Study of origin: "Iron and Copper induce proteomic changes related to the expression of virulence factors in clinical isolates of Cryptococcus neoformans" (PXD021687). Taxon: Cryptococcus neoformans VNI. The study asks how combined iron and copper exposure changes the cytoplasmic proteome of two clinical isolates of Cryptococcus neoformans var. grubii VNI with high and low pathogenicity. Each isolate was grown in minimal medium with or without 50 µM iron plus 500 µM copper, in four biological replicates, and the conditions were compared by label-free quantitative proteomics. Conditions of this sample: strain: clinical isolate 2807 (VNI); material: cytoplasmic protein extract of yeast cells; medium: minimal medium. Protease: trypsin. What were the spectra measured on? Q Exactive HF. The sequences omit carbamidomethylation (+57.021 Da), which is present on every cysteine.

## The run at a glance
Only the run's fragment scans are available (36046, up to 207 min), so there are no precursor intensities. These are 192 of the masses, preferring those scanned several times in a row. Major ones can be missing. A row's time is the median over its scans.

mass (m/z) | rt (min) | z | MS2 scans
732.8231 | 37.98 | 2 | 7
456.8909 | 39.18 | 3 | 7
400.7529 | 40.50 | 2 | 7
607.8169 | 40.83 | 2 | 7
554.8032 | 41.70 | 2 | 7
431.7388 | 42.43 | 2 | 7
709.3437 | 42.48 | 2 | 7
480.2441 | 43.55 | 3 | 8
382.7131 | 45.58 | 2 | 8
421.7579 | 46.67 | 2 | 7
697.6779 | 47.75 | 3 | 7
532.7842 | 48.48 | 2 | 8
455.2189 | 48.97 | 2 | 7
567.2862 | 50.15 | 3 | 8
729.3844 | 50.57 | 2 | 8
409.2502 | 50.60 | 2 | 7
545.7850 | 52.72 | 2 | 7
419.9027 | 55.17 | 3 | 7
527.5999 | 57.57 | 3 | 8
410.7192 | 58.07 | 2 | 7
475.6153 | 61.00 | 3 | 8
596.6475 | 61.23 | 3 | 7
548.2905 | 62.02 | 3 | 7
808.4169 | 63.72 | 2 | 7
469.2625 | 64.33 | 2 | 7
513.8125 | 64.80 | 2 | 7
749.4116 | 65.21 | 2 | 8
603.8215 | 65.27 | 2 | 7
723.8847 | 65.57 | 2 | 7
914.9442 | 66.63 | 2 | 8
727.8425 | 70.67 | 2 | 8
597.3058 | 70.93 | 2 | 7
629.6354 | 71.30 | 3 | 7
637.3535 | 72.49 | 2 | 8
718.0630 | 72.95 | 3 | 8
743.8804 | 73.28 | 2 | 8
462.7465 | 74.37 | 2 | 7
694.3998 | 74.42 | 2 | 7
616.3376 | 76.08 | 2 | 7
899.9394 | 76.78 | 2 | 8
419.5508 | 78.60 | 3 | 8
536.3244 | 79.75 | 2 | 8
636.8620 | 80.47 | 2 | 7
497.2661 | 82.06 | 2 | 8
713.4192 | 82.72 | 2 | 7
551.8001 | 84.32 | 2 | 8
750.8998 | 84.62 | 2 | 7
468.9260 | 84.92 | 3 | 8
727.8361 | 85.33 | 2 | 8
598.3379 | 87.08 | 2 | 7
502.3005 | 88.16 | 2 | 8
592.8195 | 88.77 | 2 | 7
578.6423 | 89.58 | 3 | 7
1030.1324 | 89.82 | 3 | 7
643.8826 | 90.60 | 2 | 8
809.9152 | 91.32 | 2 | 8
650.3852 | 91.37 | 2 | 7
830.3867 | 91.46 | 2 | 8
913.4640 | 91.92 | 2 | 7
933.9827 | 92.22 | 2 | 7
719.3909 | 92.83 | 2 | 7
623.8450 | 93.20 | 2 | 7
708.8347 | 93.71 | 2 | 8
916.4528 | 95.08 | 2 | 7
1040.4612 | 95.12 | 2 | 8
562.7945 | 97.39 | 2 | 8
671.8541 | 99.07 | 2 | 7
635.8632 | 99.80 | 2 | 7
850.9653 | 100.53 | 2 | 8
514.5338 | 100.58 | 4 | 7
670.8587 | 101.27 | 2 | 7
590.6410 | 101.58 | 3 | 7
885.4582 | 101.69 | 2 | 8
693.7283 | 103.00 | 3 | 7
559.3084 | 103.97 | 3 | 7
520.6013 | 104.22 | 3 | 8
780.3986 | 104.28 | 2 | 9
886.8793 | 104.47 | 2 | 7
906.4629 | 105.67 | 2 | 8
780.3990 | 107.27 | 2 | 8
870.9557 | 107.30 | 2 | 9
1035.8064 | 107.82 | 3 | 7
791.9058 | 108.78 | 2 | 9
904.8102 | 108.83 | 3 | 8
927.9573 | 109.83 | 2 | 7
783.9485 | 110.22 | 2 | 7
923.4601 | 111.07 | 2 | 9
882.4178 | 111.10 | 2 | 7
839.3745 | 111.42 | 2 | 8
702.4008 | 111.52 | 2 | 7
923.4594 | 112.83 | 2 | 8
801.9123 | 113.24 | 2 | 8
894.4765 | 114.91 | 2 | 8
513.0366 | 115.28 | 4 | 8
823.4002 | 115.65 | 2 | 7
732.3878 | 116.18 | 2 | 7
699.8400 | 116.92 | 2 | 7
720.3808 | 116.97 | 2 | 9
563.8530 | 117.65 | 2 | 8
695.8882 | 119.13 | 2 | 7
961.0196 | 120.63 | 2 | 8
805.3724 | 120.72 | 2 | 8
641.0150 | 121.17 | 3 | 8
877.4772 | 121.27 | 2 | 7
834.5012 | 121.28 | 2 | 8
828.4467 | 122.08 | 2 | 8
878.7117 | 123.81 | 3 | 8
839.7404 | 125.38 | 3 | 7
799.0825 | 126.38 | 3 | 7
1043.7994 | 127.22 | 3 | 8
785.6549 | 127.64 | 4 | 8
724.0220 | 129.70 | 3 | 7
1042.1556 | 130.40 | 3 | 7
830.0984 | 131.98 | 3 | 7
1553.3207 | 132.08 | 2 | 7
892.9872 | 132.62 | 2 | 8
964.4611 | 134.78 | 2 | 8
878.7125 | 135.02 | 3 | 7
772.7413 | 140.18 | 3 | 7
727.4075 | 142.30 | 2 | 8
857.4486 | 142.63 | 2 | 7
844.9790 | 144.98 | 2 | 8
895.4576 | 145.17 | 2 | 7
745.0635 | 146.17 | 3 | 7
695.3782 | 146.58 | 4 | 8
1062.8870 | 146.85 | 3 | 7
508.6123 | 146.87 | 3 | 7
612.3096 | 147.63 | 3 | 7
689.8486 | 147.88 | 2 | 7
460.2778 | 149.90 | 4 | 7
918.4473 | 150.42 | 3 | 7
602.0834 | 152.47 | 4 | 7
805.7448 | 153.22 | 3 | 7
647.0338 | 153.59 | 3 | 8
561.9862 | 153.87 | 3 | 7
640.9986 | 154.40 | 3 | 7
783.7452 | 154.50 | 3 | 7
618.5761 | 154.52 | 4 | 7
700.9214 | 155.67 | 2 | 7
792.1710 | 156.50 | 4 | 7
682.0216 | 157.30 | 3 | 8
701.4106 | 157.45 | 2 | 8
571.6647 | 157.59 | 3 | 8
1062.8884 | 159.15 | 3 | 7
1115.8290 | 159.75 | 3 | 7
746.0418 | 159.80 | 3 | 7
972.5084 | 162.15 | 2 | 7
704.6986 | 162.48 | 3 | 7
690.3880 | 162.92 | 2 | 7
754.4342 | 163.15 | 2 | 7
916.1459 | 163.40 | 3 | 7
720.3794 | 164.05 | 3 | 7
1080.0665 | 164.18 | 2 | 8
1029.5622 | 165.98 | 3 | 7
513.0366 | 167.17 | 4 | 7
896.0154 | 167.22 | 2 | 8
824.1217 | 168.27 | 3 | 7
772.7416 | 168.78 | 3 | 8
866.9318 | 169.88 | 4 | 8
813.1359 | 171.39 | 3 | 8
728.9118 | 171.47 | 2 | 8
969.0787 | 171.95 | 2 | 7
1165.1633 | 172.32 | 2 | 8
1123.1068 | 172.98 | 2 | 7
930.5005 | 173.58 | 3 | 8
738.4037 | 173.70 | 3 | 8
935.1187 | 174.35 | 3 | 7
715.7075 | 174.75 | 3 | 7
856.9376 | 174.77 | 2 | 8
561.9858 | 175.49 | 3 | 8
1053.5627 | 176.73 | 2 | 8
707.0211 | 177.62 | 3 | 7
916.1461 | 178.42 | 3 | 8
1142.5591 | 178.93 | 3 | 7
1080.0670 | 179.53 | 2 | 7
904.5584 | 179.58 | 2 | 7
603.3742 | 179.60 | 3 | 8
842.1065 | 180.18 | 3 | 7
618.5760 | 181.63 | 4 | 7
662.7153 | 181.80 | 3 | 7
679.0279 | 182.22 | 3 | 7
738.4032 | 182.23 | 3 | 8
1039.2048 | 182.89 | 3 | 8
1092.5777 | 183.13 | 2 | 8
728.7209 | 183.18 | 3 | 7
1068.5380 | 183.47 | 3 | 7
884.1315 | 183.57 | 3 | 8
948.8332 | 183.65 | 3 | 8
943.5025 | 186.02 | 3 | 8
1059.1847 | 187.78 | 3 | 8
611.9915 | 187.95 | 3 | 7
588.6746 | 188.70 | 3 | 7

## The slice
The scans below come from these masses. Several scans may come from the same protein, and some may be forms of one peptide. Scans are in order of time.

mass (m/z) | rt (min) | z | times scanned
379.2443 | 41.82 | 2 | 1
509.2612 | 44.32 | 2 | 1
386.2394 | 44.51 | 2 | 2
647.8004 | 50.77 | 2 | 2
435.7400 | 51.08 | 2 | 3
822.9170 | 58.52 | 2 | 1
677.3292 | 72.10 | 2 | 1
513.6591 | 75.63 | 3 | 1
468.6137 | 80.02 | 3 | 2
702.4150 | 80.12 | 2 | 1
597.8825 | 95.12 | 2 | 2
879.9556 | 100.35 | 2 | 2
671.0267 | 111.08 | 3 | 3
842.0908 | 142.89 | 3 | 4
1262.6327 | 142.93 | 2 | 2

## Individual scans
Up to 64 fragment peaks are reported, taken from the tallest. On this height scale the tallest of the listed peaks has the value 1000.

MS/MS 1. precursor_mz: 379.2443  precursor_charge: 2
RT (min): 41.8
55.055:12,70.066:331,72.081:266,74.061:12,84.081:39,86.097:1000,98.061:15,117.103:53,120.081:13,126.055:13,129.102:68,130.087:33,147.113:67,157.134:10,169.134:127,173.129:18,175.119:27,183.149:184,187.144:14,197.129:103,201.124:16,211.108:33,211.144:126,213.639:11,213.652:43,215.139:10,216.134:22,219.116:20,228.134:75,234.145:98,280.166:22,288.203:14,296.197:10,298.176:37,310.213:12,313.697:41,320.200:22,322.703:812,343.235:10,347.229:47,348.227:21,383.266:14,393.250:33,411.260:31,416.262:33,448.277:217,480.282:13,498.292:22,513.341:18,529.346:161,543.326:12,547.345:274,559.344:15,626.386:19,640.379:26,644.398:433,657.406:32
Putative peptide: LPVTISK [0.99]
From: alpha,alpha-trehalose-phosphate synthase (UDP-forming) (CNAG_05292, J9VJZ1)
Annotated peaks:
| m/z | ion |
|---|---|
| 70.07 | imm(P) |
| 72.08 | imm(V) |
| 74.06 | imm(T) |
| 84.08 | imm(K-NH3) |
| 86.10 | imm(L/I) |
| 129.10 | y(1)-H2O |
| 130.09 | y(1)-NH3 |
| 147.11 | y(1) |
| 169.13 | internal PV-CO |
| 173.13 | internal VT-CO |
| 183.15 | a(2) |
| 187.14 | internal TI-CO |
| 197.13 | internal PV |
| 201.12 | internal VT |
| 211.14 | b(2) |
| 215.14 | internal TI |
| 216.13 | y(2)-H2O |
| 234.15 | y(2) |
| 280.17 | internal PVT-H2O |
| 298.18 | internal PVT |
| 310.21 | b(3) |
| 313.70 | y(6)-H2O²⁺ |
| 322.70 | y(6)²⁺ |
| 347.23 | y(3) |
| 383.27 | a(4) |
| 393.25 | b(4)-H2O |
| 411.26 | b(4) |
| 448.28 | y(4) |
| 498.29 | internal PVTIS |
| 547.35 | y(5) |
| 626.39 | y(6)-H2O |
| 644.40 | y(6) |

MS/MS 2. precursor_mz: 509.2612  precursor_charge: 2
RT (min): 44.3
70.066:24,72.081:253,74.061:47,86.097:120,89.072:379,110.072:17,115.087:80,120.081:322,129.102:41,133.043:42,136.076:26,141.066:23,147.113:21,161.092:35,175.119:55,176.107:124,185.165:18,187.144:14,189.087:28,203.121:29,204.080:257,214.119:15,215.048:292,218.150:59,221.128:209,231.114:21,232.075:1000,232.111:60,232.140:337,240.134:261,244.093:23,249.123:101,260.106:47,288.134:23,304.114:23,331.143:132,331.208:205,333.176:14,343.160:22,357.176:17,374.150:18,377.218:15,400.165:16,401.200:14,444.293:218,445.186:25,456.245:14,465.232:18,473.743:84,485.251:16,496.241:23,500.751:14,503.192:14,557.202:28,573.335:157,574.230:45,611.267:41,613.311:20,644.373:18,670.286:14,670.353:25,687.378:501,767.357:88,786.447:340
Putative peptide: ACVNELVGR [0.99]
From: alpha,alpha-trehalose-phosphate synthase (UDP-forming) (CNAG_05292, J9VJZ1)
Annotated peaks:
| m/z | ion |
|---|---|
| 72.08 | imm(V) |
| 86.10 | imm(L/I) |
| 133.04 | imm(C(cam)) |
| 175.12 | y(1) |
| 204.08 | a(2) |
| 214.12 | internal VN |
| 232.08 | b(2) |
| 232.11 | internal CV-CO |
| 232.14 | y(2) |
| 244.09 | internal NE |
| 260.11 | internal CV |
| 331.14 | b(3) |
| 331.21 | y(3) |
| 343.16 | internal VNE |
| 357.18 | internal NEL |
| 374.15 | internal CVN |
| 444.29 | y(4) |
| 445.19 | b(4) |
| 456.25 | internal VNEL |
| 465.23 | y(8)-NH3²⁺ |
| 473.74 | y(8)²⁺ |
| 500.75 | precursor-NH3²⁺ |
| 503.19 | internal CVNE |
| 557.20 | b(5)-NH3 |
| 573.34 | y(5) |
| 574.23 | b(5) |
| 670.29 | b(6)-NH3 |
| 670.35 | y(6)-NH3 |
| 687.38 | y(6) |
| 786.45 | y(7) |

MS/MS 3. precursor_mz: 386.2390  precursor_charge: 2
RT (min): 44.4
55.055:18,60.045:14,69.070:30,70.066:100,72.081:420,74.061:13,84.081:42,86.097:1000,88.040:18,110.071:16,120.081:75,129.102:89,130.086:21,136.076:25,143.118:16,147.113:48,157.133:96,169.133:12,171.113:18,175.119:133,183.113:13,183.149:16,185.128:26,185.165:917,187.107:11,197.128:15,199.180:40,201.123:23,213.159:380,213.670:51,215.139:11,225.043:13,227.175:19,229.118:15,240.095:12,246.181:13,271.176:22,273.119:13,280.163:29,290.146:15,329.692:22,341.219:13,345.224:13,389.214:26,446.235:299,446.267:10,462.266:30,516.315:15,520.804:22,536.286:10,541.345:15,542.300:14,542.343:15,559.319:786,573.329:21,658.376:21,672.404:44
Putative peptide: VIIGVDR [0.95]
From: alpha,alpha-trehalose-phosphate synthase (UDP-forming) (CNAG_05292, J9VJZ1)
Annotated peaks:
| m/z | ion |
|---|---|
| 72.08 | imm(V) |
| 86.10 | imm(L/I) |
| 88.04 | imm(D) |
| 143.12 | internal IG-CO |
| 171.11 | internal IG |
| 175.12 | y(1) |
| 185.17 | a(2) |
| 199.18 | internal II-CO |
| 213.16 | b(2) |
| 227.18 | internal II |
| 273.12 | y(2)-NH3 |
| 280.16 | y(5)²⁺ |
| 290.15 | y(2) |
| 389.21 | y(3) |
| 446.24 | y(4) |
| 559.32 | y(5) |
| 672.40 | y(6) |

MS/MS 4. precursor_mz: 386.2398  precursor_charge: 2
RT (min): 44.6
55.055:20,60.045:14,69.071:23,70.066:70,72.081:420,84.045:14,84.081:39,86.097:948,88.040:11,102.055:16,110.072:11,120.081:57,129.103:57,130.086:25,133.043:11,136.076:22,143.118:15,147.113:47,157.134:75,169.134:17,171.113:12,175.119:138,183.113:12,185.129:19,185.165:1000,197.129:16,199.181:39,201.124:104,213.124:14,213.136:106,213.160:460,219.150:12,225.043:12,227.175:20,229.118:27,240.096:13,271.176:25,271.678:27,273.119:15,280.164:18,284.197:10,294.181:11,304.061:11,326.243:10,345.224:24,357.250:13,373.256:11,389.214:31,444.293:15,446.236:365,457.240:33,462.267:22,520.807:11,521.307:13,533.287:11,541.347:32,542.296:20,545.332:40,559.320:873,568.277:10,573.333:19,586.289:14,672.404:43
The same precursor as scan 3 and at about the same time. Recurring here: scan 3's b(2), y(1), y(3), y(4), y(5), y(5)²⁺ and y(6).
Putative peptide: VIIGVDR [0.70]
From: alpha,alpha-trehalose-phosphate synthase (UDP-forming) (CNAG_05292, J9VJZ1), if the peptide is right
Annotated peaks:
| m/z | ion |
|---|---|
| 72.08 | imm(V) |
| 86.10 | imm(L/I) |
| 88.04 | imm(D) |
| 143.12 | internal IG-CO |
| 171.11 | internal IG |
| 175.12 | y(1) |
| 185.17 | a(2) |
| 199.18 | internal II-CO |
| 213.16 | b(2) |
| 227.18 | internal II |
| 273.12 | y(2)-NH3 |
| 280.16 | y(5)²⁺ |
| 284.20 | internal IIG |
| 326.24 | b(3) |
| 389.21 | y(3) |
| 446.24 | y(4) |
| 542.30 | y(5)-NH3 |
| 559.32 | y(5) |
| 672.40 | y(6) |

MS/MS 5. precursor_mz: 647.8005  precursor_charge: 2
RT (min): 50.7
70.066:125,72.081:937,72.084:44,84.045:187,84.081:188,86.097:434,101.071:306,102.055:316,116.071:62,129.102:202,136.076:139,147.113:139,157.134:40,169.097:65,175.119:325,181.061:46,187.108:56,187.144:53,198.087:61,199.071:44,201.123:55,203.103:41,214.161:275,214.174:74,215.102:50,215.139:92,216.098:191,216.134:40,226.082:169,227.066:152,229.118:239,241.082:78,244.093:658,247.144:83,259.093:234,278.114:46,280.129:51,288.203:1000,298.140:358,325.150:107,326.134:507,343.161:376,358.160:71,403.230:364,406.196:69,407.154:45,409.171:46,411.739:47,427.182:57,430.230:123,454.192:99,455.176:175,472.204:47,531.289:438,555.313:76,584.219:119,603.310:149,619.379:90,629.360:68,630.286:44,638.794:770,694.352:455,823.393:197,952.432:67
Putative peptide: QDVEEYQDLR [0.99]
From: alpha,alpha-trehalose-phosphate synthase (UDP-forming) (CNAG_05292, J9VJZ1)
Annotated peaks:
| m/z | ion |
|---|---|
| 72.08 | imm(V) |
| 84.05 | imm(E-H2O) |
| 86.10 | imm(L/I) |
| 101.07 | a(1) |
| 102.06 | imm(E) |
| 136.08 | imm(Y) |
| 175.12 | y(1) |
| 187.11 | internal DV-CO |
| 201.12 | internal VE-CO |
| 215.10 | internal DV |
| 216.10 | a(2) |
| 226.08 | b(2)-H2O |
| 227.07 | b(2)-NH3 |
| 229.12 | internal VE |
| 241.08 | internal EE-H2O |
| 244.09 | b(2) |
| 259.09 | internal EE |
| 288.20 | y(2) |
| 325.15 | b(3)-H2O |
| 326.13 | b(3)-NH3 |
| 343.16 | b(3) |
| 358.16 | internal VEE |
| 403.23 | y(3) |
| 407.15 | internal YQD |
| 454.19 | b(4)-H2O |
| 455.18 | b(4)-NH3 |
| 472.20 | b(4) |
| 531.29 | y(4) |
| 584.22 | b(5)-NH3 |
| 638.79 | precursor-H2O²⁺ |
| 694.35 | y(5) |
| 823.39 | y(6) |
| 952.43 | y(7) |

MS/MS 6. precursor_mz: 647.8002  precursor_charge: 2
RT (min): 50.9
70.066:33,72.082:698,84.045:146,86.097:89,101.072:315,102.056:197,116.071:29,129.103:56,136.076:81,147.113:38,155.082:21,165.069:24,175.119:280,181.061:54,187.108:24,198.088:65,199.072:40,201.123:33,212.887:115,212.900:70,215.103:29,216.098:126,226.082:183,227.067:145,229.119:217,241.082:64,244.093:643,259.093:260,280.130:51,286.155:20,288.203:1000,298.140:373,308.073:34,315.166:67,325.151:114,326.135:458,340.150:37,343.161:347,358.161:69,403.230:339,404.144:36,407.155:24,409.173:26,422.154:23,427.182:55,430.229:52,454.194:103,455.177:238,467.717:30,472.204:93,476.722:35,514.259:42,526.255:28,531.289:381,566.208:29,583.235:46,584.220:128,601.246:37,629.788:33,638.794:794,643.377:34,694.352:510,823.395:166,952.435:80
Same precursor as scan 5 and at about the same time. Shared peaks include that scan's b(4), y(1), y(2), y(3), y(4), y(5), y(6) and y(7).
Putative peptide: QDVEEYQDLR [0.99]
From: alpha,alpha-trehalose-phosphate synthase (UDP-forming) (CNAG_05292, J9VJZ1)
Annotated peaks:
| m/z | ion |
|---|---|
| 72.08 | imm(V) |
| 84.05 | imm(E-H2O) |
| 86.10 | imm(L/I) |
| 101.07 | a(1) |
| 102.06 | imm(E) |
| 136.08 | imm(Y) |
| 175.12 | y(1) |
| 187.11 | internal DV-CO |
| 201.12 | internal VE-CO |
| 215.10 | internal DV |
| 216.10 | a(2) |
| 226.08 | b(2)-H2O |
| 227.07 | b(2)-NH3 |
| 229.12 | internal VE |
| 241.08 | internal EE-H2O |
| 244.09 | b(2) |
| 259.09 | internal EE |
| 288.20 | y(2) |
| 315.17 | a(3) |
| 325.15 | b(3)-H2O |
| 326.14 | b(3)-NH3 |
| 340.15 | internal VEE-H2O |
| 343.16 | b(3) |
| 358.16 | internal VEE |
| 403.23 | y(3) |
| 404.14 | internal EEY-H2O |
| 407.16 | internal YQD |
| 422.15 | internal EEY |
| 454.19 | b(4)-H2O |
| 455.18 | b(4)-NH3 |
| 467.72 | y(7)-H2O²⁺ |
| 472.20 | b(4) |
| 476.72 | y(7)²⁺ |
| 514.26 | y(4)-NH3 |
| 526.26 | y(8)²⁺ |
| 531.29 | y(4) |
| 583.24 | b(5)-H2O |
| 584.22 | b(5)-NH3 |
| 601.25 | b(5) |
| 638.79 | precursor-H2O²⁺ |
| 694.35 | y(5) |
| 823.40 | y(6) |
| 952.44 | y(7) |

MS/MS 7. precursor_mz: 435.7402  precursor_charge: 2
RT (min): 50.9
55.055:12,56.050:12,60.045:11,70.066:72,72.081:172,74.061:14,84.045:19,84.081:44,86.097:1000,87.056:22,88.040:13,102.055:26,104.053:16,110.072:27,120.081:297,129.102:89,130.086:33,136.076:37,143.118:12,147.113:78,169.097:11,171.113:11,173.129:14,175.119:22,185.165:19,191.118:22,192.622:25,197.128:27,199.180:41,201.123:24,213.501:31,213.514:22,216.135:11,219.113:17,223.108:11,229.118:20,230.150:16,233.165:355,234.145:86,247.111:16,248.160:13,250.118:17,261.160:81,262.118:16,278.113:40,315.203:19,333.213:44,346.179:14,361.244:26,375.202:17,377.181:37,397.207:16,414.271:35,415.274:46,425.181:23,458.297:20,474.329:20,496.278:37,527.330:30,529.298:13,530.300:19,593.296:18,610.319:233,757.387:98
Putative peptide: LFNYVSK [0.99]
From: alpha,alpha-trehalose-phosphate synthase (UDP-forming) (CNAG_05292, J9VJZ1)
Annotated peaks:
| m/z | ion |
|---|---|
| 60.05 | imm(S) |
| 72.08 | imm(V) |
| 84.08 | imm(K-NH3) |
| 86.10 | imm(L/I) |
| 87.06 | imm(N) |
| 120.08 | imm(F) |
| 129.10 | y(1)-H2O |
| 130.09 | y(1)-NH3 |
| 136.08 | imm(Y) |
| 147.11 | y(1) |
| 216.14 | y(2)-H2O |
| 233.17 | a(2) |
| 234.15 | y(2) |
| 250.12 | internal NY-CO |
| 261.16 | b(2) |
| 262.12 | internal FN |
| 278.11 | internal NY |
| 315.20 | y(3)-H2O |
| 333.21 | y(3) |
| 375.20 | b(3) |
| 377.18 | internal NYV |
| 425.18 | internal FNY |
| 496.28 | y(4) |
| 593.30 | y(5)-NH3 |
| 610.32 | y(5) |
| 757.39 | y(6) |

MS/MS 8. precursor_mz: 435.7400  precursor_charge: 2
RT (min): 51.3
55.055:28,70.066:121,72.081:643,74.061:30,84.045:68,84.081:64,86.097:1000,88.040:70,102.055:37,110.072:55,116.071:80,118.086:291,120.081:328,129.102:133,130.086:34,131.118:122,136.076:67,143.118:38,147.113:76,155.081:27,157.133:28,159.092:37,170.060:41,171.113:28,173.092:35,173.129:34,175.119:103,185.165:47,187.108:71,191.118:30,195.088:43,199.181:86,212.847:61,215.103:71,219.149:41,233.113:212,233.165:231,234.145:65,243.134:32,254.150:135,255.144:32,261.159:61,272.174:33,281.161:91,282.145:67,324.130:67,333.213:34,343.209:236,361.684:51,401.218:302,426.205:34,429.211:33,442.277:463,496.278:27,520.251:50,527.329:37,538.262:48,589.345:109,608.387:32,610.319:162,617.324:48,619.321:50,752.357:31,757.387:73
The same precursor as scan 7 and at about the same time. The peaks in common include scan 7's b(2), y(1), y(2), y(3), y(4), y(5) and y(6).
Putative peptide: LFNYVSK [0.99]
From: alpha,alpha-trehalose-phosphate synthase (UDP-forming) (CNAG_05292, J9VJZ1)
Annotated peaks:
| m/z | ion |
|---|---|
| 72.08 | imm(V) |
| 84.08 | imm(K-NH3) |
| 86.10 | imm(L/I) |
| 120.08 | imm(F) |
| 129.10 | y(1)-H2O |
| 130.09 | y(1)-NH3 |
| 136.08 | imm(Y) |
| 147.11 | y(1) |
| 187.11 | internal VS |
| 233.17 | a(2) |
| 234.15 | y(2) |
| 261.16 | b(2) |
| 333.21 | y(3) |
| 496.28 | y(4) |
| 520.25 | b(4)-H2O |
| 538.26 | b(4) |
| 610.32 | y(5) |
| 619.32 | b(5)-H2O |
| 757.39 | y(6) |

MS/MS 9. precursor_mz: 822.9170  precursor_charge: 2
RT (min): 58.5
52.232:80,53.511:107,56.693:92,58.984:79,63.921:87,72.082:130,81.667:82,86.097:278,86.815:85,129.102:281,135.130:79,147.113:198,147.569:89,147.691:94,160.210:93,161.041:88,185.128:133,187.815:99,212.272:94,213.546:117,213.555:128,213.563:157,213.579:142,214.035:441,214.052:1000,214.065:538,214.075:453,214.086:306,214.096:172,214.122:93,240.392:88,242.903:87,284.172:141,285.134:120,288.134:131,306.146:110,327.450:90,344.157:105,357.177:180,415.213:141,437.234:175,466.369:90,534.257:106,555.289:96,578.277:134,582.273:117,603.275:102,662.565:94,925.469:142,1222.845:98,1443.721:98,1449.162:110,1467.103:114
Putative peptide: FGTVESVPIHYMHK [0.99]
From: alpha,alpha-trehalose-phosphate synthase (UDP-forming) (CNAG_05292, J9VJZ1)
Annotated peaks:
| m/z | ion |
|---|---|
| 72.08 | imm(V) |
| 86.10 | imm(L/I) |
| 129.10 | y(1)-H2O |
| 147.11 | y(1) |
| 284.17 | y(2) |
| 288.13 | b(3)-H2O |
| 306.15 | b(3) |
| 415.21 | y(3) |
| 534.26 | b(5) |
| 578.28 | y(4) |
| 603.28 | b(6)-H2O |
| 925.47 | y(7) |

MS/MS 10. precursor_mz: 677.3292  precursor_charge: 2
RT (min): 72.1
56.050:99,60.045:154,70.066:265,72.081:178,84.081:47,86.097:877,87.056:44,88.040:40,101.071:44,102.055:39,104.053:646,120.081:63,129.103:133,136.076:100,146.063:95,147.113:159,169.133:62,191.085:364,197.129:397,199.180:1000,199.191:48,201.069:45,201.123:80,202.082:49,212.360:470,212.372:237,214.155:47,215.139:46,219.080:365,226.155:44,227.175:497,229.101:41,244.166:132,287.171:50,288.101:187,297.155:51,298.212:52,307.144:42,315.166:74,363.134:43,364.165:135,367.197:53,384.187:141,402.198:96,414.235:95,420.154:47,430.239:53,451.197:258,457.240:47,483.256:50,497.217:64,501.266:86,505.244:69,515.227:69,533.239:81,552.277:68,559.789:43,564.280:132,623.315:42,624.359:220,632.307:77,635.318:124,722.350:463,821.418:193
Putative peptide: MSSGGLVSALSGCK [0.99]
From: alpha,alpha-trehalose-phosphate synthase (UDP-forming) (CNAG_05292, J9VJZ1)
Annotated peaks:
| m/z | ion |
|---|---|
| 60.05 | imm(S) |
| 72.08 | imm(V) |
| 84.08 | imm(K-NH3) |
| 86.10 | imm(L/I) |
| 104.05 | imm(M) |
| 129.10 | y(1)-H2O |
| 147.11 | y(1) |
| 191.09 | a(2) |
| 201.07 | b(2)-H2O |
| 201.12 | internal LS |
| 202.08 | internal SGG |
| 219.08 | b(2) |
| 288.10 | b(3)-H2O |
| 307.14 | y(2) |
| 315.17 | internal SGGL |
| 363.13 | b(4) |
| 364.17 | y(3) |
| 420.15 | b(5) |
| 451.20 | y(4) |
| 505.24 | a(6) |
| 515.23 | b(6)-H2O |
| 533.24 | b(6) |
| 564.28 | y(5) |
| 632.31 | b(7) |
| 635.32 | y(6) |
| 722.35 | y(7) |
| 821.42 | y(8) |
Likely also present: LIADEWAGQGYK [z=2] - b(2) 227.18, b(3) 298.21, y(3) 367.20, y(5) 552.28, y(6) 623.32

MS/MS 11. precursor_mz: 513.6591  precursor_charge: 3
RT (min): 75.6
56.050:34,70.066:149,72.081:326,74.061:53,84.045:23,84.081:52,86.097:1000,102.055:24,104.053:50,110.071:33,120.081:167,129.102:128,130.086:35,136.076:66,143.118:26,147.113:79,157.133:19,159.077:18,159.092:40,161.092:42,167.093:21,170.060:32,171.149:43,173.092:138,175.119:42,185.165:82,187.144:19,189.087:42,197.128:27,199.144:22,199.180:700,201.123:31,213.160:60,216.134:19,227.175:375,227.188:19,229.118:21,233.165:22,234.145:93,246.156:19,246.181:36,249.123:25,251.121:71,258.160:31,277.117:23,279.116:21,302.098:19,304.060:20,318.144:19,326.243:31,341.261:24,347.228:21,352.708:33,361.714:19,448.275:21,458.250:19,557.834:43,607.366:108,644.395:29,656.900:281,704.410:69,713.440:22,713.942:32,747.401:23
Relative to scan 1, this peptide measures about 781.48 Da heavier. Recurring here: that scan's y(1), y(2), y(3), y(4) and y(6). Moved by the same mass, divided by the ion's charge: scan 1's y(6)²⁺ to 713.44 (y(13)²⁺ here).
Putative peptide: LIVVSNRLPVTISK [0.99]
From: alpha,alpha-trehalose-phosphate synthase (UDP-forming) (CNAG_05292, J9VJZ1)
Annotated peaks:
| m/z | ion |
|---|---|
| 70.07 | imm(P) |
| 72.08 | imm(V) |
| 74.06 | y(1)²⁺ |
| 84.08 | imm(K-NH3) |
| 86.10 | imm(L/I) |
| 129.10 | y(1)-H2O |
| 130.09 | y(1)-NH3 |
| 147.11 | y(1) |
| 171.15 | internal VV-CO |
| 185.17 | internal IV-CO |
| 197.13 | internal PV |
| 199.14 | internal VV |
| 199.18 | a(2) |
| 201.12 | internal VT |
| 213.16 | internal IV |
| 216.13 | y(2)-H2O |
| 227.18 | b(2) |
| 234.15 | y(2) |
| 326.24 | b(3) |
| 347.23 | y(3) |
| 448.28 | y(4) |
| 557.83 | y(10)²⁺ |
| 607.37 | y(11)²⁺ |
| 644.40 | y(6) |
| 656.90 | y(12)²⁺ |
| 713.44 | y(13)²⁺ |
| 713.94 | y(13)²⁺ iso1 |

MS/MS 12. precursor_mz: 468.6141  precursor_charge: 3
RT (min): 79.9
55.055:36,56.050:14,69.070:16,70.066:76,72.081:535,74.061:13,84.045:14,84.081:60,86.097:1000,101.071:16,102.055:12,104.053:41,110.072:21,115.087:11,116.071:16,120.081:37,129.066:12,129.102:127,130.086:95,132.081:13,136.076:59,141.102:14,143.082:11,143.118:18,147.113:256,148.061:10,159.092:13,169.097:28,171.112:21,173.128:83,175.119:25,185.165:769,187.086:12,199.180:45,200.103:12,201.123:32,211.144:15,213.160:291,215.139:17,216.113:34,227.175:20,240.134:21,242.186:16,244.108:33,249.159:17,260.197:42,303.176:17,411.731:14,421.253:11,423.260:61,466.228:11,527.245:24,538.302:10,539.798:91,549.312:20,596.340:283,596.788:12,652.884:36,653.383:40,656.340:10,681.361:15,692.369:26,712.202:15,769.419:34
Putative peptide: VIIGVDRLDYIK [0.99]
From: alpha,alpha-trehalose-phosphate synthase (UDP-forming) (CNAG_05292, J9VJZ1)
Annotated peaks:
| m/z | ion |
|---|---|
| 72.08 | imm(V) |
| 74.06 | y(1)²⁺ |
| 84.08 | imm(K-NH3) |
| 86.10 | imm(L/I) |
| 129.10 | y(1)-H2O |
| 130.09 | y(1)-NH3 |
| 136.08 | imm(Y) |
| 143.12 | internal IG-CO |
| 147.11 | y(1) |
| 171.11 | internal IG |
| 185.17 | a(2) |
| 199.18 | internal II-CO |
| 213.16 | b(2) |
| 227.18 | internal II |
| 242.19 | y(2)-H2O |
| 260.20 | y(2) |
| 423.26 | y(3) |
| 539.80 | y(9)²⁺ |
| 596.34 | y(10)²⁺ |
| 652.88 | y(11)²⁺ |
| 653.38 | y(11)²⁺ iso1 |

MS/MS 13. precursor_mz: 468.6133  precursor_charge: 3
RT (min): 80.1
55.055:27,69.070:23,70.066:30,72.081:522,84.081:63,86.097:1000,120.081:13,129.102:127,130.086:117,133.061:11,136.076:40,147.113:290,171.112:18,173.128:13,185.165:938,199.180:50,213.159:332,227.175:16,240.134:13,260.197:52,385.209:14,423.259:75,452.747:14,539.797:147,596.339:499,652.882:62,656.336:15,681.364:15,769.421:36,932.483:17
Same precursor as scan 12 and at about the same time. Shared peaks include scan 12's b(2), y(1), y(2), y(3), y(9)²⁺, y(10)²⁺ and y(11)²⁺.
Putative peptide: VIIGVDRLDYIK [0.99]
From: alpha,alpha-trehalose-phosphate synthase (UDP-forming) (CNAG_05292, J9VJZ1)
Annotated peaks:
| m/z | ion |
|---|---|
| 72.08 | imm(V) |
| 84.08 | imm(K-NH3) |
| 86.10 | imm(L/I) |
| 129.10 | y(1)-H2O |
| 130.09 | y(1)-NH3 |
| 136.08 | imm(Y) |
| 147.11 | y(1) |
| 171.11 | internal IG |
| 185.17 | a(2) |
| 199.18 | internal II-CO |
| 213.16 | b(2) |
| 227.18 | internal II |
| 260.20 | y(2) |
| 385.21 | internal IGVD |
| 423.26 | y(3) |
| 452.75 | y(7)-H2O²⁺ |
| 539.80 | y(9)²⁺ |
| 596.34 | y(10)²⁺ |
| 652.88 | y(11)²⁺ |

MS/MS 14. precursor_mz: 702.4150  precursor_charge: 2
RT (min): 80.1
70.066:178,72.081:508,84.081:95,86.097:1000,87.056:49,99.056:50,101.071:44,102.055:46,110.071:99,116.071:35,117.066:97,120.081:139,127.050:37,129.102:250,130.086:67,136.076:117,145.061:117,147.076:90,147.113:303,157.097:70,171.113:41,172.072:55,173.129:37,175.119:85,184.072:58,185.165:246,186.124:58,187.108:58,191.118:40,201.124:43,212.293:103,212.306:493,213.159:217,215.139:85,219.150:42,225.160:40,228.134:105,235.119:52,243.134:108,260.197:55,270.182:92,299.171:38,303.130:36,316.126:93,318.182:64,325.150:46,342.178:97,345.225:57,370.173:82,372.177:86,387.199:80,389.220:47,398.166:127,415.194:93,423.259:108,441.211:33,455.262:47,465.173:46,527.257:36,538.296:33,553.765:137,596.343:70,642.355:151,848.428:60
Same neutral mass as scan 13, at another charge and at about the same time. Recurring here: scan 13's b(2), y(1), y(2), y(3) and y(10)²⁺.
Putative peptide: VIIGVDRLDYIK [0.90]
From: alpha,alpha-trehalose-phosphate synthase (UDP-forming) (CNAG_05292, J9VJZ1)
Annotated peaks:
| m/z | ion |
|---|---|
| 72.08 | imm(V) |
| 84.08 | imm(K-NH3) |
| 86.10 | imm(L/I) |
| 129.10 | y(1)-H2O |
| 130.09 | y(1)-NH3 |
| 136.08 | imm(Y) |
| 147.11 | y(1) |
| 185.17 | a(2) |
| 213.16 | b(2) |
| 260.20 | y(2) |
| 423.26 | y(3) |
| 596.34 | y(10)²⁺ |
Likely also present: GVINATGPFSDGLR [z=2] - b(2) 157.10, y(1) 175.12, b(3) 270.18, y(3) 345.23, b(5) 455.26, y(8) 848.43

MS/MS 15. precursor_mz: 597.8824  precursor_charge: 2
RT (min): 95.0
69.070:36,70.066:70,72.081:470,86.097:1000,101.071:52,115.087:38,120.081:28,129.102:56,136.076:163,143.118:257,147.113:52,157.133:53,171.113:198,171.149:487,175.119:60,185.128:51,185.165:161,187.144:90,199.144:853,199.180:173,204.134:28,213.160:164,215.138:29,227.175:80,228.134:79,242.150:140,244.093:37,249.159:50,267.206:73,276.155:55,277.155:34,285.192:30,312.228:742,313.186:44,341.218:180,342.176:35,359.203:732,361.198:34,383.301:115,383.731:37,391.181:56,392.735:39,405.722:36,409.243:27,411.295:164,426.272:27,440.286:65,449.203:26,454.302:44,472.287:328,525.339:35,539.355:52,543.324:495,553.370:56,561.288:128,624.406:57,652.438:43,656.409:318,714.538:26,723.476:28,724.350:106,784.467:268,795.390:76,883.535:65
Putative peptide: VVLVQLAIPSR [0.99]
From: alpha,alpha-trehalose-phosphate synthase (UDP-forming) (CNAG_05292, J9VJZ1)
Annotated peaks:
| m/z | ion |
|---|---|
| 70.07 | imm(P) |
| 72.08 | imm(V) |
| 86.10 | imm(L/I) |
| 101.07 | imm(Q) |
| 157.13 | internal LA-CO |
| 171.15 | a(2) |
| 175.12 | y(1) |
| 185.13 | internal LA |
| 185.17 | internal VL-CO |
| 199.14 | b(2) |
| 213.16 | internal VL |
| 228.13 | internal VQ |
| 242.15 | internal QL |
| 312.23 | b(3) |
| 313.19 | internal QLA |
| 342.18 | y(3)-NH3 |
| 359.20 | y(3) |
| 383.30 | a(4) |
| 383.73 | y(7)-H2O²⁺ |
| 392.74 | y(7)²⁺ |
| 411.30 | b(4) |
| 426.27 | internal QLAI |
| 440.29 | internal VLVQ |
| 454.30 | internal LVQL |
| 472.29 | y(4) |
| 539.36 | b(5) |
| 543.32 | y(5) |
| 652.44 | b(6) |
| 656.41 | y(6) |
| 723.48 | b(7) |
| 784.47 | y(7) |
| 883.54 | y(8) |
Likely also present: IINEPTAAAIAYGLDEK [z=3] - y(1) 147.11, b(2) 227.18, y(2) 276.16, b(3) 341.22, y(3) 391.18, y(5) 561.29, y(6) 724.35, y(7) 795.39

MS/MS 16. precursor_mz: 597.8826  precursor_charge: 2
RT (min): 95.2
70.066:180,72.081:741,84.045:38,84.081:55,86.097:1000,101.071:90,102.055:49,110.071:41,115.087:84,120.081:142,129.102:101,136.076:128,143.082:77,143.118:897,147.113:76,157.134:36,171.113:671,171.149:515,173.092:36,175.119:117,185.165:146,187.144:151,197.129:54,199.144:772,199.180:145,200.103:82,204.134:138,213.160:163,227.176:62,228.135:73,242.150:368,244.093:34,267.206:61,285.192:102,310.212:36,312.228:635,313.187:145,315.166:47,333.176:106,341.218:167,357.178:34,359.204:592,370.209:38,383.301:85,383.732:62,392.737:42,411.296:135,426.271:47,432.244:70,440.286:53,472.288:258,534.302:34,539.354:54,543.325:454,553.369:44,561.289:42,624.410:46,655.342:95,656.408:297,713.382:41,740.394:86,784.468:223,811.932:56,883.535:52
Same precursor as scan 15 and at about the same time. The peaks in common include scan 15's y(1), y(3), y(4), y(5), y(6), y(7), y(7)²⁺ and y(8).
Putative peptide: VVLVQLAIPSR [0.99]
From: alpha,alpha-trehalose-phosphate synthase (UDP-forming) (CNAG_05292, J9VJZ1)
Annotated peaks:
| m/z | ion |
|---|---|
| 70.07 | imm(P) |
| 72.08 | imm(V) |
| 84.05 | imm(Q-NH3) |
| 86.10 | imm(L/I) |
| 101.07 | imm(Q) |
| 171.15 | a(2) |
| 175.12 | y(1) |
| 185.17 | internal VL-CO |
| 199.14 | b(2) |
| 213.16 | internal VL |
| 228.14 | internal VQ |
| 312.23 | b(3) |
| 341.22 | internal LVQ |
| 359.20 | y(3) |
| 383.30 | a(4) |
| 383.73 | y(7)-H2O²⁺ |
| 392.74 | y(7)²⁺ |
| 411.30 | b(4) |
| 426.27 | internal QLAI |
| 440.29 | internal VLVQ |
| 472.29 | y(4) |
| 539.35 | b(5) |
| 543.33 | y(5) |
| 656.41 | y(6) |
| 784.47 | y(7) |
| 883.54 | y(8) |
Likely also present: AVAAGILQDVHDAVVEGK [z=3] - y(1) 147.11, b(2) 171.11, y(2) 204.13, b(3) 242.15, b(4) 313.19, y(3) 333.18, b(5) 370.21, y(4) 432.24

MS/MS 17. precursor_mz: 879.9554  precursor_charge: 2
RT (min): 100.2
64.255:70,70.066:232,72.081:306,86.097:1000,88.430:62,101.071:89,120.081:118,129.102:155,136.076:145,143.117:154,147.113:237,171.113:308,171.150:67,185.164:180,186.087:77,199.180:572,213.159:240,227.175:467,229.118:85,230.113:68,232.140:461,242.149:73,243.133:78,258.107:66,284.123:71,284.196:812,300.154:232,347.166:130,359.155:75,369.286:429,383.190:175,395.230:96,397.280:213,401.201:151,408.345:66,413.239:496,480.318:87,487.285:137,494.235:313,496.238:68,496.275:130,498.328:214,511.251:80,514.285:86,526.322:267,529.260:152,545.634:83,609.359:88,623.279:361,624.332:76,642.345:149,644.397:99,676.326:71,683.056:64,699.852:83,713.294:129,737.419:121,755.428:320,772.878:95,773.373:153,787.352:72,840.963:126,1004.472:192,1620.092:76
Putative peptide: ILGLETQPNGIEFDGR [0.99]
From: alpha,alpha-trehalose-phosphate synthase (UDP-forming) (CNAG_05292, J9VJZ1)
Annotated peaks:
| m/z | ion |
|---|---|
| 70.07 | imm(P) |
| 86.10 | imm(L/I) |
| 101.07 | imm(Q) |
| 120.08 | imm(F) |
| 143.12 | internal LG-CO |
| 171.11 | internal LG |
| 199.18 | a(2) |
| 227.18 | b(2) |
| 230.11 | internal TQ |
| 232.14 | y(2) |
| 243.13 | internal LE |
| 284.20 | b(3) |
| 300.15 | internal GLE |
| 347.17 | y(3) |
| 359.16 | internal ETQ |
| 369.29 | a(4) |
| 397.28 | b(4) |
| 401.20 | internal GLET |
| 413.24 | internal LGLE |
| 494.24 | y(4) |
| 498.33 | a(5) |
| 511.25 | internal PNGIE |
| 526.32 | b(5) |
| 609.36 | b(6)-H2O |
| 623.28 | y(5) |
| 737.42 | b(7)-H2O |
| 755.43 | b(7) |
| 1004.47 | y(9) |

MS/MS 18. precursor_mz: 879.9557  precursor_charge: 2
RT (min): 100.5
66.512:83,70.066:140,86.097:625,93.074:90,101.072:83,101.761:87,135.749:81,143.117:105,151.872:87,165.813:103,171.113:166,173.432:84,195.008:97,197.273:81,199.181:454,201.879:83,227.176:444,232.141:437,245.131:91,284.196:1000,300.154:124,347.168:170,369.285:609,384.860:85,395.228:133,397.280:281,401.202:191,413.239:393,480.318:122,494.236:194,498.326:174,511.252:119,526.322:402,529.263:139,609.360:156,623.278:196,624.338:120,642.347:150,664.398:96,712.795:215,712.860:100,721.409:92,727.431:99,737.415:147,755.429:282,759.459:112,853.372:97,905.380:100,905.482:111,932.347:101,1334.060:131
Same precursor as scan 17 and at about the same time. Shared peaks include scan 17's b(3), b(4), b(5), b(7), y(2), y(3), y(4) and y(5).
Putative peptide: ILGLETQPNGIEFDGR [0.99]
From: alpha,alpha-trehalose-phosphate synthase (UDP-forming) (CNAG_05292, J9VJZ1)
Annotated peaks:
| m/z | ion |
|---|---|
| 70.07 | imm(P) |
| 86.10 | imm(L/I) |
| 101.07 | imm(Q) |
| 143.12 | internal LG-CO |
| 171.11 | internal LG |
| 199.18 | a(2) |
| 227.18 | b(2) |
| 232.14 | y(2) |
| 284.20 | b(3) |
| 300.15 | internal GLE |
| 347.17 | y(3) |
| 369.29 | a(4) |
| 397.28 | b(4) |
| 401.20 | internal GLET |
| 413.24 | internal LGLE |
| 494.24 | y(4) |
| 498.33 | a(5) |
| 511.25 | internal PNGIE |
| 526.32 | b(5) |
| 609.36 | b(6)-H2O |
| 623.28 | y(5) |
| 727.43 | a(7) |
| 737.42 | b(7)-H2O |
| 755.43 | b(7) |

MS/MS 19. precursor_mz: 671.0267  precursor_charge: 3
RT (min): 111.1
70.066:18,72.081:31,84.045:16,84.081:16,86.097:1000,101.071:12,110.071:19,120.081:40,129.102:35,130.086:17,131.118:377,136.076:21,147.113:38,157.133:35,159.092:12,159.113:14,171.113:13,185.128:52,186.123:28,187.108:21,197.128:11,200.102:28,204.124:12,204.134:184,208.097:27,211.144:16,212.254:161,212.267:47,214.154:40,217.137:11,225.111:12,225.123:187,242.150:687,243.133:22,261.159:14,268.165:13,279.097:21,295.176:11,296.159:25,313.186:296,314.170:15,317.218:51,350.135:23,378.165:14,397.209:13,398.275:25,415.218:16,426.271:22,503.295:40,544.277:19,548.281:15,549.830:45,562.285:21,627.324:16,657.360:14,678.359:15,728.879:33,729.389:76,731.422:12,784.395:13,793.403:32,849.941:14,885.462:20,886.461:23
Putative peptide: LQALETFLTQHPEWIGK [0.99]
From: alpha,alpha-trehalose-phosphate synthase (UDP-forming) (CNAG_05292, J9VJZ1)
Annotated peaks:
| m/z | ion |
|---|---|
| 70.07 | imm(P) |
| 84.05 | imm(E-H2O) |
| 84.08 | imm(K-NH3) |
| 86.10 | imm(L/I) |
| 101.07 | imm(Q) |
| 110.07 | imm(H) |
| 120.08 | imm(F) |
| 129.10 | y(1)-H2O |
| 130.09 | y(1)-NH3 |
| 147.11 | y(1) |
| 157.13 | internal AL-CO |
| 159.09 | imm(W) |
| 159.11 | y(3)²⁺ |
| 171.11 | internal IG |
| 185.13 | internal AL |
| 186.12 | y(2)-H2O |
| 187.11 | y(2)-NH3 |
| 200.10 | internal QA |
| 204.13 | y(2) |
| 214.15 | a(2) |
| 225.12 | b(2)-NH3 |
| 242.15 | b(2) |
| 243.13 | internal LE |
| 261.16 | internal FL |
| 295.18 | b(3)-H2O |
| 296.16 | b(3)-NH3 |
| 313.19 | b(3) |
| 314.17 | internal ALE |
| 317.22 | y(3) |
| 378.17 | internal ETF |
| 398.28 | a(4) |
| 415.22 | internal ALET |
| 426.27 | b(4) |
| 503.30 | y(4) |
| 548.28 | y(9)²⁺ |
| 678.36 | y(11)²⁺ |
| 728.88 | y(12)²⁺ |
| 729.39 | y(6) |
| 784.40 | y(13)-H2O²⁺ |
| 793.40 | y(13)²⁺ |
| 849.94 | y(14)²⁺ |
| 885.46 | y(15)²⁺ |

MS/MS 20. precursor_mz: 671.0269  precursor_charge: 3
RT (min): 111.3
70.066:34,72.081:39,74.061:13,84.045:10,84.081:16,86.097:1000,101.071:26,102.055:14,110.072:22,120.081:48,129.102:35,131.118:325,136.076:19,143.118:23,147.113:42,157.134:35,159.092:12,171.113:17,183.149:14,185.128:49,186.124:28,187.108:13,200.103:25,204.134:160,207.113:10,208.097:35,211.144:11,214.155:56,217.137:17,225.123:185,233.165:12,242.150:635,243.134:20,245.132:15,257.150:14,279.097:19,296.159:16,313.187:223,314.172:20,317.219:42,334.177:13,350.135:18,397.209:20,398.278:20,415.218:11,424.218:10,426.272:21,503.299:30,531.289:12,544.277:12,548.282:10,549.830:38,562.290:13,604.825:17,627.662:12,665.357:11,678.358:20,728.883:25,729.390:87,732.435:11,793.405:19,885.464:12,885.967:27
Same precursor as scan 19 and at about the same time. Shared peaks include scan 19's y(3), y(4), y(6), y(9)²⁺, y(11)²⁺, y(12)²⁺, y(13)²⁺ and y(15)²⁺.
Putative peptide: LQALETFLTQHPEWIGK [0.99]
From: alpha,alpha-trehalose-phosphate synthase (UDP-forming) (CNAG_05292, J9VJZ1)
Annotated peaks:
| m/z | ion |
|---|---|
| 70.07 | imm(P) |
| 74.06 | y(1)²⁺ |
| 84.05 | imm(E-H2O) |
| 84.08 | imm(K-NH3) |
| 86.10 | imm(L/I) |
| 101.07 | imm(Q) |
| 102.06 | imm(E) |
| 110.07 | imm(H) |
| 120.08 | imm(F) |
| 129.10 | y(1)-H2O |
| 143.12 | internal IG-CO |
| 147.11 | y(1) |
| 157.13 | internal AL-CO |
| 159.09 | imm(W) |
| 171.11 | internal IG |
| 185.13 | internal AL |
| 186.12 | y(2)-H2O |
| 187.11 | y(2)-NH3 |
| 200.10 | internal QA |
| 204.13 | y(2) |
| 214.16 | a(2) |
| 225.12 | b(2)-NH3 |
| 242.15 | b(2) |
| 243.13 | internal LE |
| 296.16 | b(3)-NH3 |
| 313.19 | b(3) |
| 314.17 | internal ALE |
| 317.22 | y(3) |
| 398.28 | a(4) |
| 415.22 | internal ALET |
| 426.27 | b(4) |
| 503.30 | y(4) |
| 548.28 | y(9)²⁺ |
| 604.83 | y(10)²⁺ |
| 665.36 | precursor-NH3³⁺ |
| 678.36 | y(11)²⁺ |
| 728.88 | y(12)²⁺ |
| 729.39 | y(6) |
| 793.41 | y(13)²⁺ |
| 885.46 | y(15)²⁺ |

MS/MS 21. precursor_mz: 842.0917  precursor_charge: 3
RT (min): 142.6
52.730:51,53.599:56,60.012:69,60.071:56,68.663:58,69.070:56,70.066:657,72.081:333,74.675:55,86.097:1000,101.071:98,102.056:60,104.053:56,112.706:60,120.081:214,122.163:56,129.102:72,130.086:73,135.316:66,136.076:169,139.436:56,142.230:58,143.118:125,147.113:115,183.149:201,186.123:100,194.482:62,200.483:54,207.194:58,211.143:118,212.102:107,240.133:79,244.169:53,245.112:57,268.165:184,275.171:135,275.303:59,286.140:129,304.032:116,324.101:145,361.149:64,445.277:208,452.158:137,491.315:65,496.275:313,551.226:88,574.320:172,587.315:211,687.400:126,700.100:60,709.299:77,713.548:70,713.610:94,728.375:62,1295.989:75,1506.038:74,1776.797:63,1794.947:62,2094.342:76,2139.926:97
Putative peptide: YCQVGTFPIGIDPNQFIEGLQK [0.90]
From: alpha,alpha-trehalose-phosphate synthase (UDP-forming) (CNAG_05292, J9VJZ1)
Annotated peaks:
| m/z | ion |
|---|---|
| 70.07 | imm(P) |
| 72.08 | imm(V) |
| 86.10 | imm(L/I) |
| 101.07 | imm(Q) |
| 102.06 | imm(E) |
| 120.08 | imm(F) |
| 129.10 | y(1)-H2O |
| 130.09 | y(1)-NH3 |
| 136.08 | imm(Y) |
| 147.11 | y(1) |
| 183.15 | internal PI-CO |
| 211.14 | internal PI |
| 212.10 | internal PN |
| 268.17 | internal PIG |
| 275.17 | y(2) |
| 286.14 | internal GID |
| 324.10 | b(2) |
| 445.28 | y(4) |
| 452.16 | b(3) |
| 496.28 | internal PIGID |
| 551.23 | b(4) |
| 574.32 | y(5) |
| 587.32 | y(10)²⁺ |
| 687.40 | y(6) |
| 709.30 | b(6) |

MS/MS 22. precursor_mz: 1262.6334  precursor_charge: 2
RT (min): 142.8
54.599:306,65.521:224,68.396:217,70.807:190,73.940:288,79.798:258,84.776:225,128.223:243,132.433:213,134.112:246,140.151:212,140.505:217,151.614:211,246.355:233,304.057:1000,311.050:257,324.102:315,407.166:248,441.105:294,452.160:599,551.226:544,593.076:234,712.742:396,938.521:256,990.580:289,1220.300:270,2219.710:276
Same neutral mass as scan 21, at another charge and at about the same time. Recurring here: that scan's b(2), b(3) and b(4).
Putative peptide: YCQVGTFPIGIDPNQFIEGLQK [0.60]
From: alpha,alpha-trehalose-phosphate synthase (UDP-forming) (CNAG_05292, J9VJZ1), if the peptide is right
Annotated peaks:
| m/z | ion |
|---|---|
| 324.10 | b(2) |
| 452.16 | b(3) |
| 551.23 | b(4) |

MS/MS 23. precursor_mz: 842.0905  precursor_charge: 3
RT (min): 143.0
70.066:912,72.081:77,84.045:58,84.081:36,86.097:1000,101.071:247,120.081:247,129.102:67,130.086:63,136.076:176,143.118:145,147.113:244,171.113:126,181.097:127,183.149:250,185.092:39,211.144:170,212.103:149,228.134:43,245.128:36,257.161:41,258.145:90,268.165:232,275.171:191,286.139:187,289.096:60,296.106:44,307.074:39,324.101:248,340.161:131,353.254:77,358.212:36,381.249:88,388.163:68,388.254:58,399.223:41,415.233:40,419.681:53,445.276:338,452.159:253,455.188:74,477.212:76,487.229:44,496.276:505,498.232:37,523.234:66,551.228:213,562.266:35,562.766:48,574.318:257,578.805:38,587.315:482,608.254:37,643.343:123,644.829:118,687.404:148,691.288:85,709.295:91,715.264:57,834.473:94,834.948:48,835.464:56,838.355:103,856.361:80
Same precursor as scan 21 and at about the same time. Recurring here: that scan's b(4), b(6), y(1), y(2), y(4), y(5), y(6) and y(10)²⁺.
Putative peptide: YCQVGTFPIGIDPNQFIEGLQK [0.99]
From: alpha,alpha-trehalose-phosphate synthase (UDP-forming) (CNAG_05292, J9VJZ1)
Annotated peaks:
| m/z | ion |
|---|---|
| 70.07 | imm(P) |
| 72.08 | imm(V) |
| 84.05 | imm(E-H2O) |
| 84.08 | imm(K-NH3) |
| 86.10 | imm(L/I) |
| 101.07 | imm(Q) |
| 120.08 | imm(F) |
| 129.10 | y(1)-H2O |
| 130.09 | y(1)-NH3 |
| 136.08 | imm(Y) |
| 143.12 | internal IG-CO |
| 147.11 | y(1) |
| 171.11 | internal IG |
| 183.15 | internal PI-CO |
| 211.14 | internal PI |
| 212.10 | internal PN |
| 228.13 | internal QV |
| 245.13 | internal FP |
| 257.16 | y(2)-H2O |
| 258.15 | y(2)-NH3 |
| 268.17 | internal PIG |
| 275.17 | y(2) |
| 286.14 | internal GID |
| 289.10 | internal CQ |
| 296.11 | a(2) |
| 324.10 | b(2) |
| 340.16 | internal PNQ |
| 358.21 | internal FPI |
| 381.25 | internal PIGI |
| 388.16 | internal CQV |
| 388.25 | y(3) |
| 399.22 | internal IGID |
| 415.23 | internal FPIG |
| 445.28 | y(4) |
| 452.16 | b(3) |
| 455.19 | internal DPNQ |
| 487.23 | internal PNQF |
| 496.28 | internal PIGID |
| 523.23 | a(4) |
| 551.23 | b(4) |
| 574.32 | y(5) |
| 578.81 | y(10)-NH3²⁺ |
| 587.32 | y(10)²⁺ |
| 608.25 | b(5) |
| 644.83 | y(11)²⁺ |
| 687.40 | y(6) |
| 691.29 | b(6)-H2O |
| 709.30 | b(6) |
| 834.47 | y(7) |
| 834.95 | y(15)²⁺ |
| 838.36 | b(7)-H2O |
| 856.36 | b(7) |

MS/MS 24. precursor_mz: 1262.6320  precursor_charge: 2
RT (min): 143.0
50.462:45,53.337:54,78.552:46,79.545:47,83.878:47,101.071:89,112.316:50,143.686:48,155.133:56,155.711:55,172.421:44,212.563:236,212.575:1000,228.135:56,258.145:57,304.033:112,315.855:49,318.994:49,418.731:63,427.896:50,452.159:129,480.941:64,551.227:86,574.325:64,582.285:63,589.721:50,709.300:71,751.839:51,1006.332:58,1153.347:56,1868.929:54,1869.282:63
Same neutral mass as scan 23, in a different charge state and at about the same time. The peaks in common include that scan's b(3), b(4), b(6) and y(5).
Putative peptide: YCQVGTFPIGIDPNQFIEGLQK [0.60]
From: alpha,alpha-trehalose-phosphate synthase (UDP-forming) (CNAG_05292, J9VJZ1), if the peptide is right
Annotated peaks:
| m/z | ion |
|---|---|
| 101.07 | imm(Q) |
| 258.15 | y(2)-NH3 |
| 452.16 | b(3) |
| 551.23 | b(4) |
| 574.33 | y(5) |
| 709.30 | b(6) |

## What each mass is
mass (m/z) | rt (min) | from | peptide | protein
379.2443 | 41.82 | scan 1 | LPVTISK | alpha,alpha-trehalose-phosphate synthase (UDP-forming) (J9VJZ1)
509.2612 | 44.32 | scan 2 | ACVNELVGR | alpha,alpha-trehalose-phosphate synthase (UDP-forming) (J9VJZ1)
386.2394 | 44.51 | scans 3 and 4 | VIIGVDR | alpha,alpha-trehalose-phosphate synthase (UDP-forming) (J9VJZ1)
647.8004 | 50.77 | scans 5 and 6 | QDVEEYQDLR | alpha,alpha-trehalose-phosphate synthase (UDP-forming) (J9VJZ1)
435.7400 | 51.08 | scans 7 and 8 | LFNYVSK | alpha,alpha-trehalose-phosphate synthase (UDP-forming) (J9VJZ1)
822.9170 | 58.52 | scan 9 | FGTVESVPIHYMHK | alpha,alpha-trehalose-phosphate synthase (UDP-forming) (J9VJZ1)
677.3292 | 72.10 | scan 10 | MSSGGLVSALSGCK | alpha,alpha-trehalose-phosphate synthase (UDP-forming) (J9VJZ1)
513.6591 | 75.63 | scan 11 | LIVVSNRLPVTISK | alpha,alpha-trehalose-phosphate synthase (UDP-forming) (J9VJZ1)
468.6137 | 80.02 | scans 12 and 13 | VIIGVDRLDYIK | alpha,alpha-trehalose-phosphate synthase (UDP-forming) (J9VJZ1)
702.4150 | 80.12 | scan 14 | VIIGVDRLDYIK | alpha,alpha-trehalose-phosphate synthase (UDP-forming) (J9VJZ1)
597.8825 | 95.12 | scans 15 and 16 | VVLVQLAIPSR | alpha,alpha-trehalose-phosphate synthase (UDP-forming) (J9VJZ1)
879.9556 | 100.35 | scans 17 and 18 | ILGLETQPNGIEFDGR | alpha,alpha-trehalose-phosphate synthase (UDP-forming) (J9VJZ1)
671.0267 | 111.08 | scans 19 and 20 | LQALETFLTQHPEWIGK | alpha,alpha-trehalose-phosphate synthase (UDP-forming) (J9VJZ1)
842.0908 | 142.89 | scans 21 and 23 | YCQVGTFPIGIDPNQFIEGLQK | alpha,alpha-trehalose-phosphate synthase (UDP-forming) (J9VJZ1)
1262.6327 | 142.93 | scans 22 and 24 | YCQVGTFPIGIDPNQFIEGLQK (uncertain) | alpha,alpha-trehalose-phosphate synthase (UDP-forming) (J9VJZ1), if the peptide is right

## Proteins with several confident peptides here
- Scans 1, 2, 3, 5, 6, 7, 8, 9, 10, 11, 12, 13, 14, 15, 16, 17, 18, 19, 20, 21 and 23: 13 peptides of alpha,alpha-trehalose-phosphate synthase (UDP-forming) (CNAG_05292, J9VJZ1). These scans cover residues 59-72, 82-95, 353-390, 409-420, 426-472, 477-490 and 582-588 of its 669 residues. Scans 4, 22 and 24 may belong here too.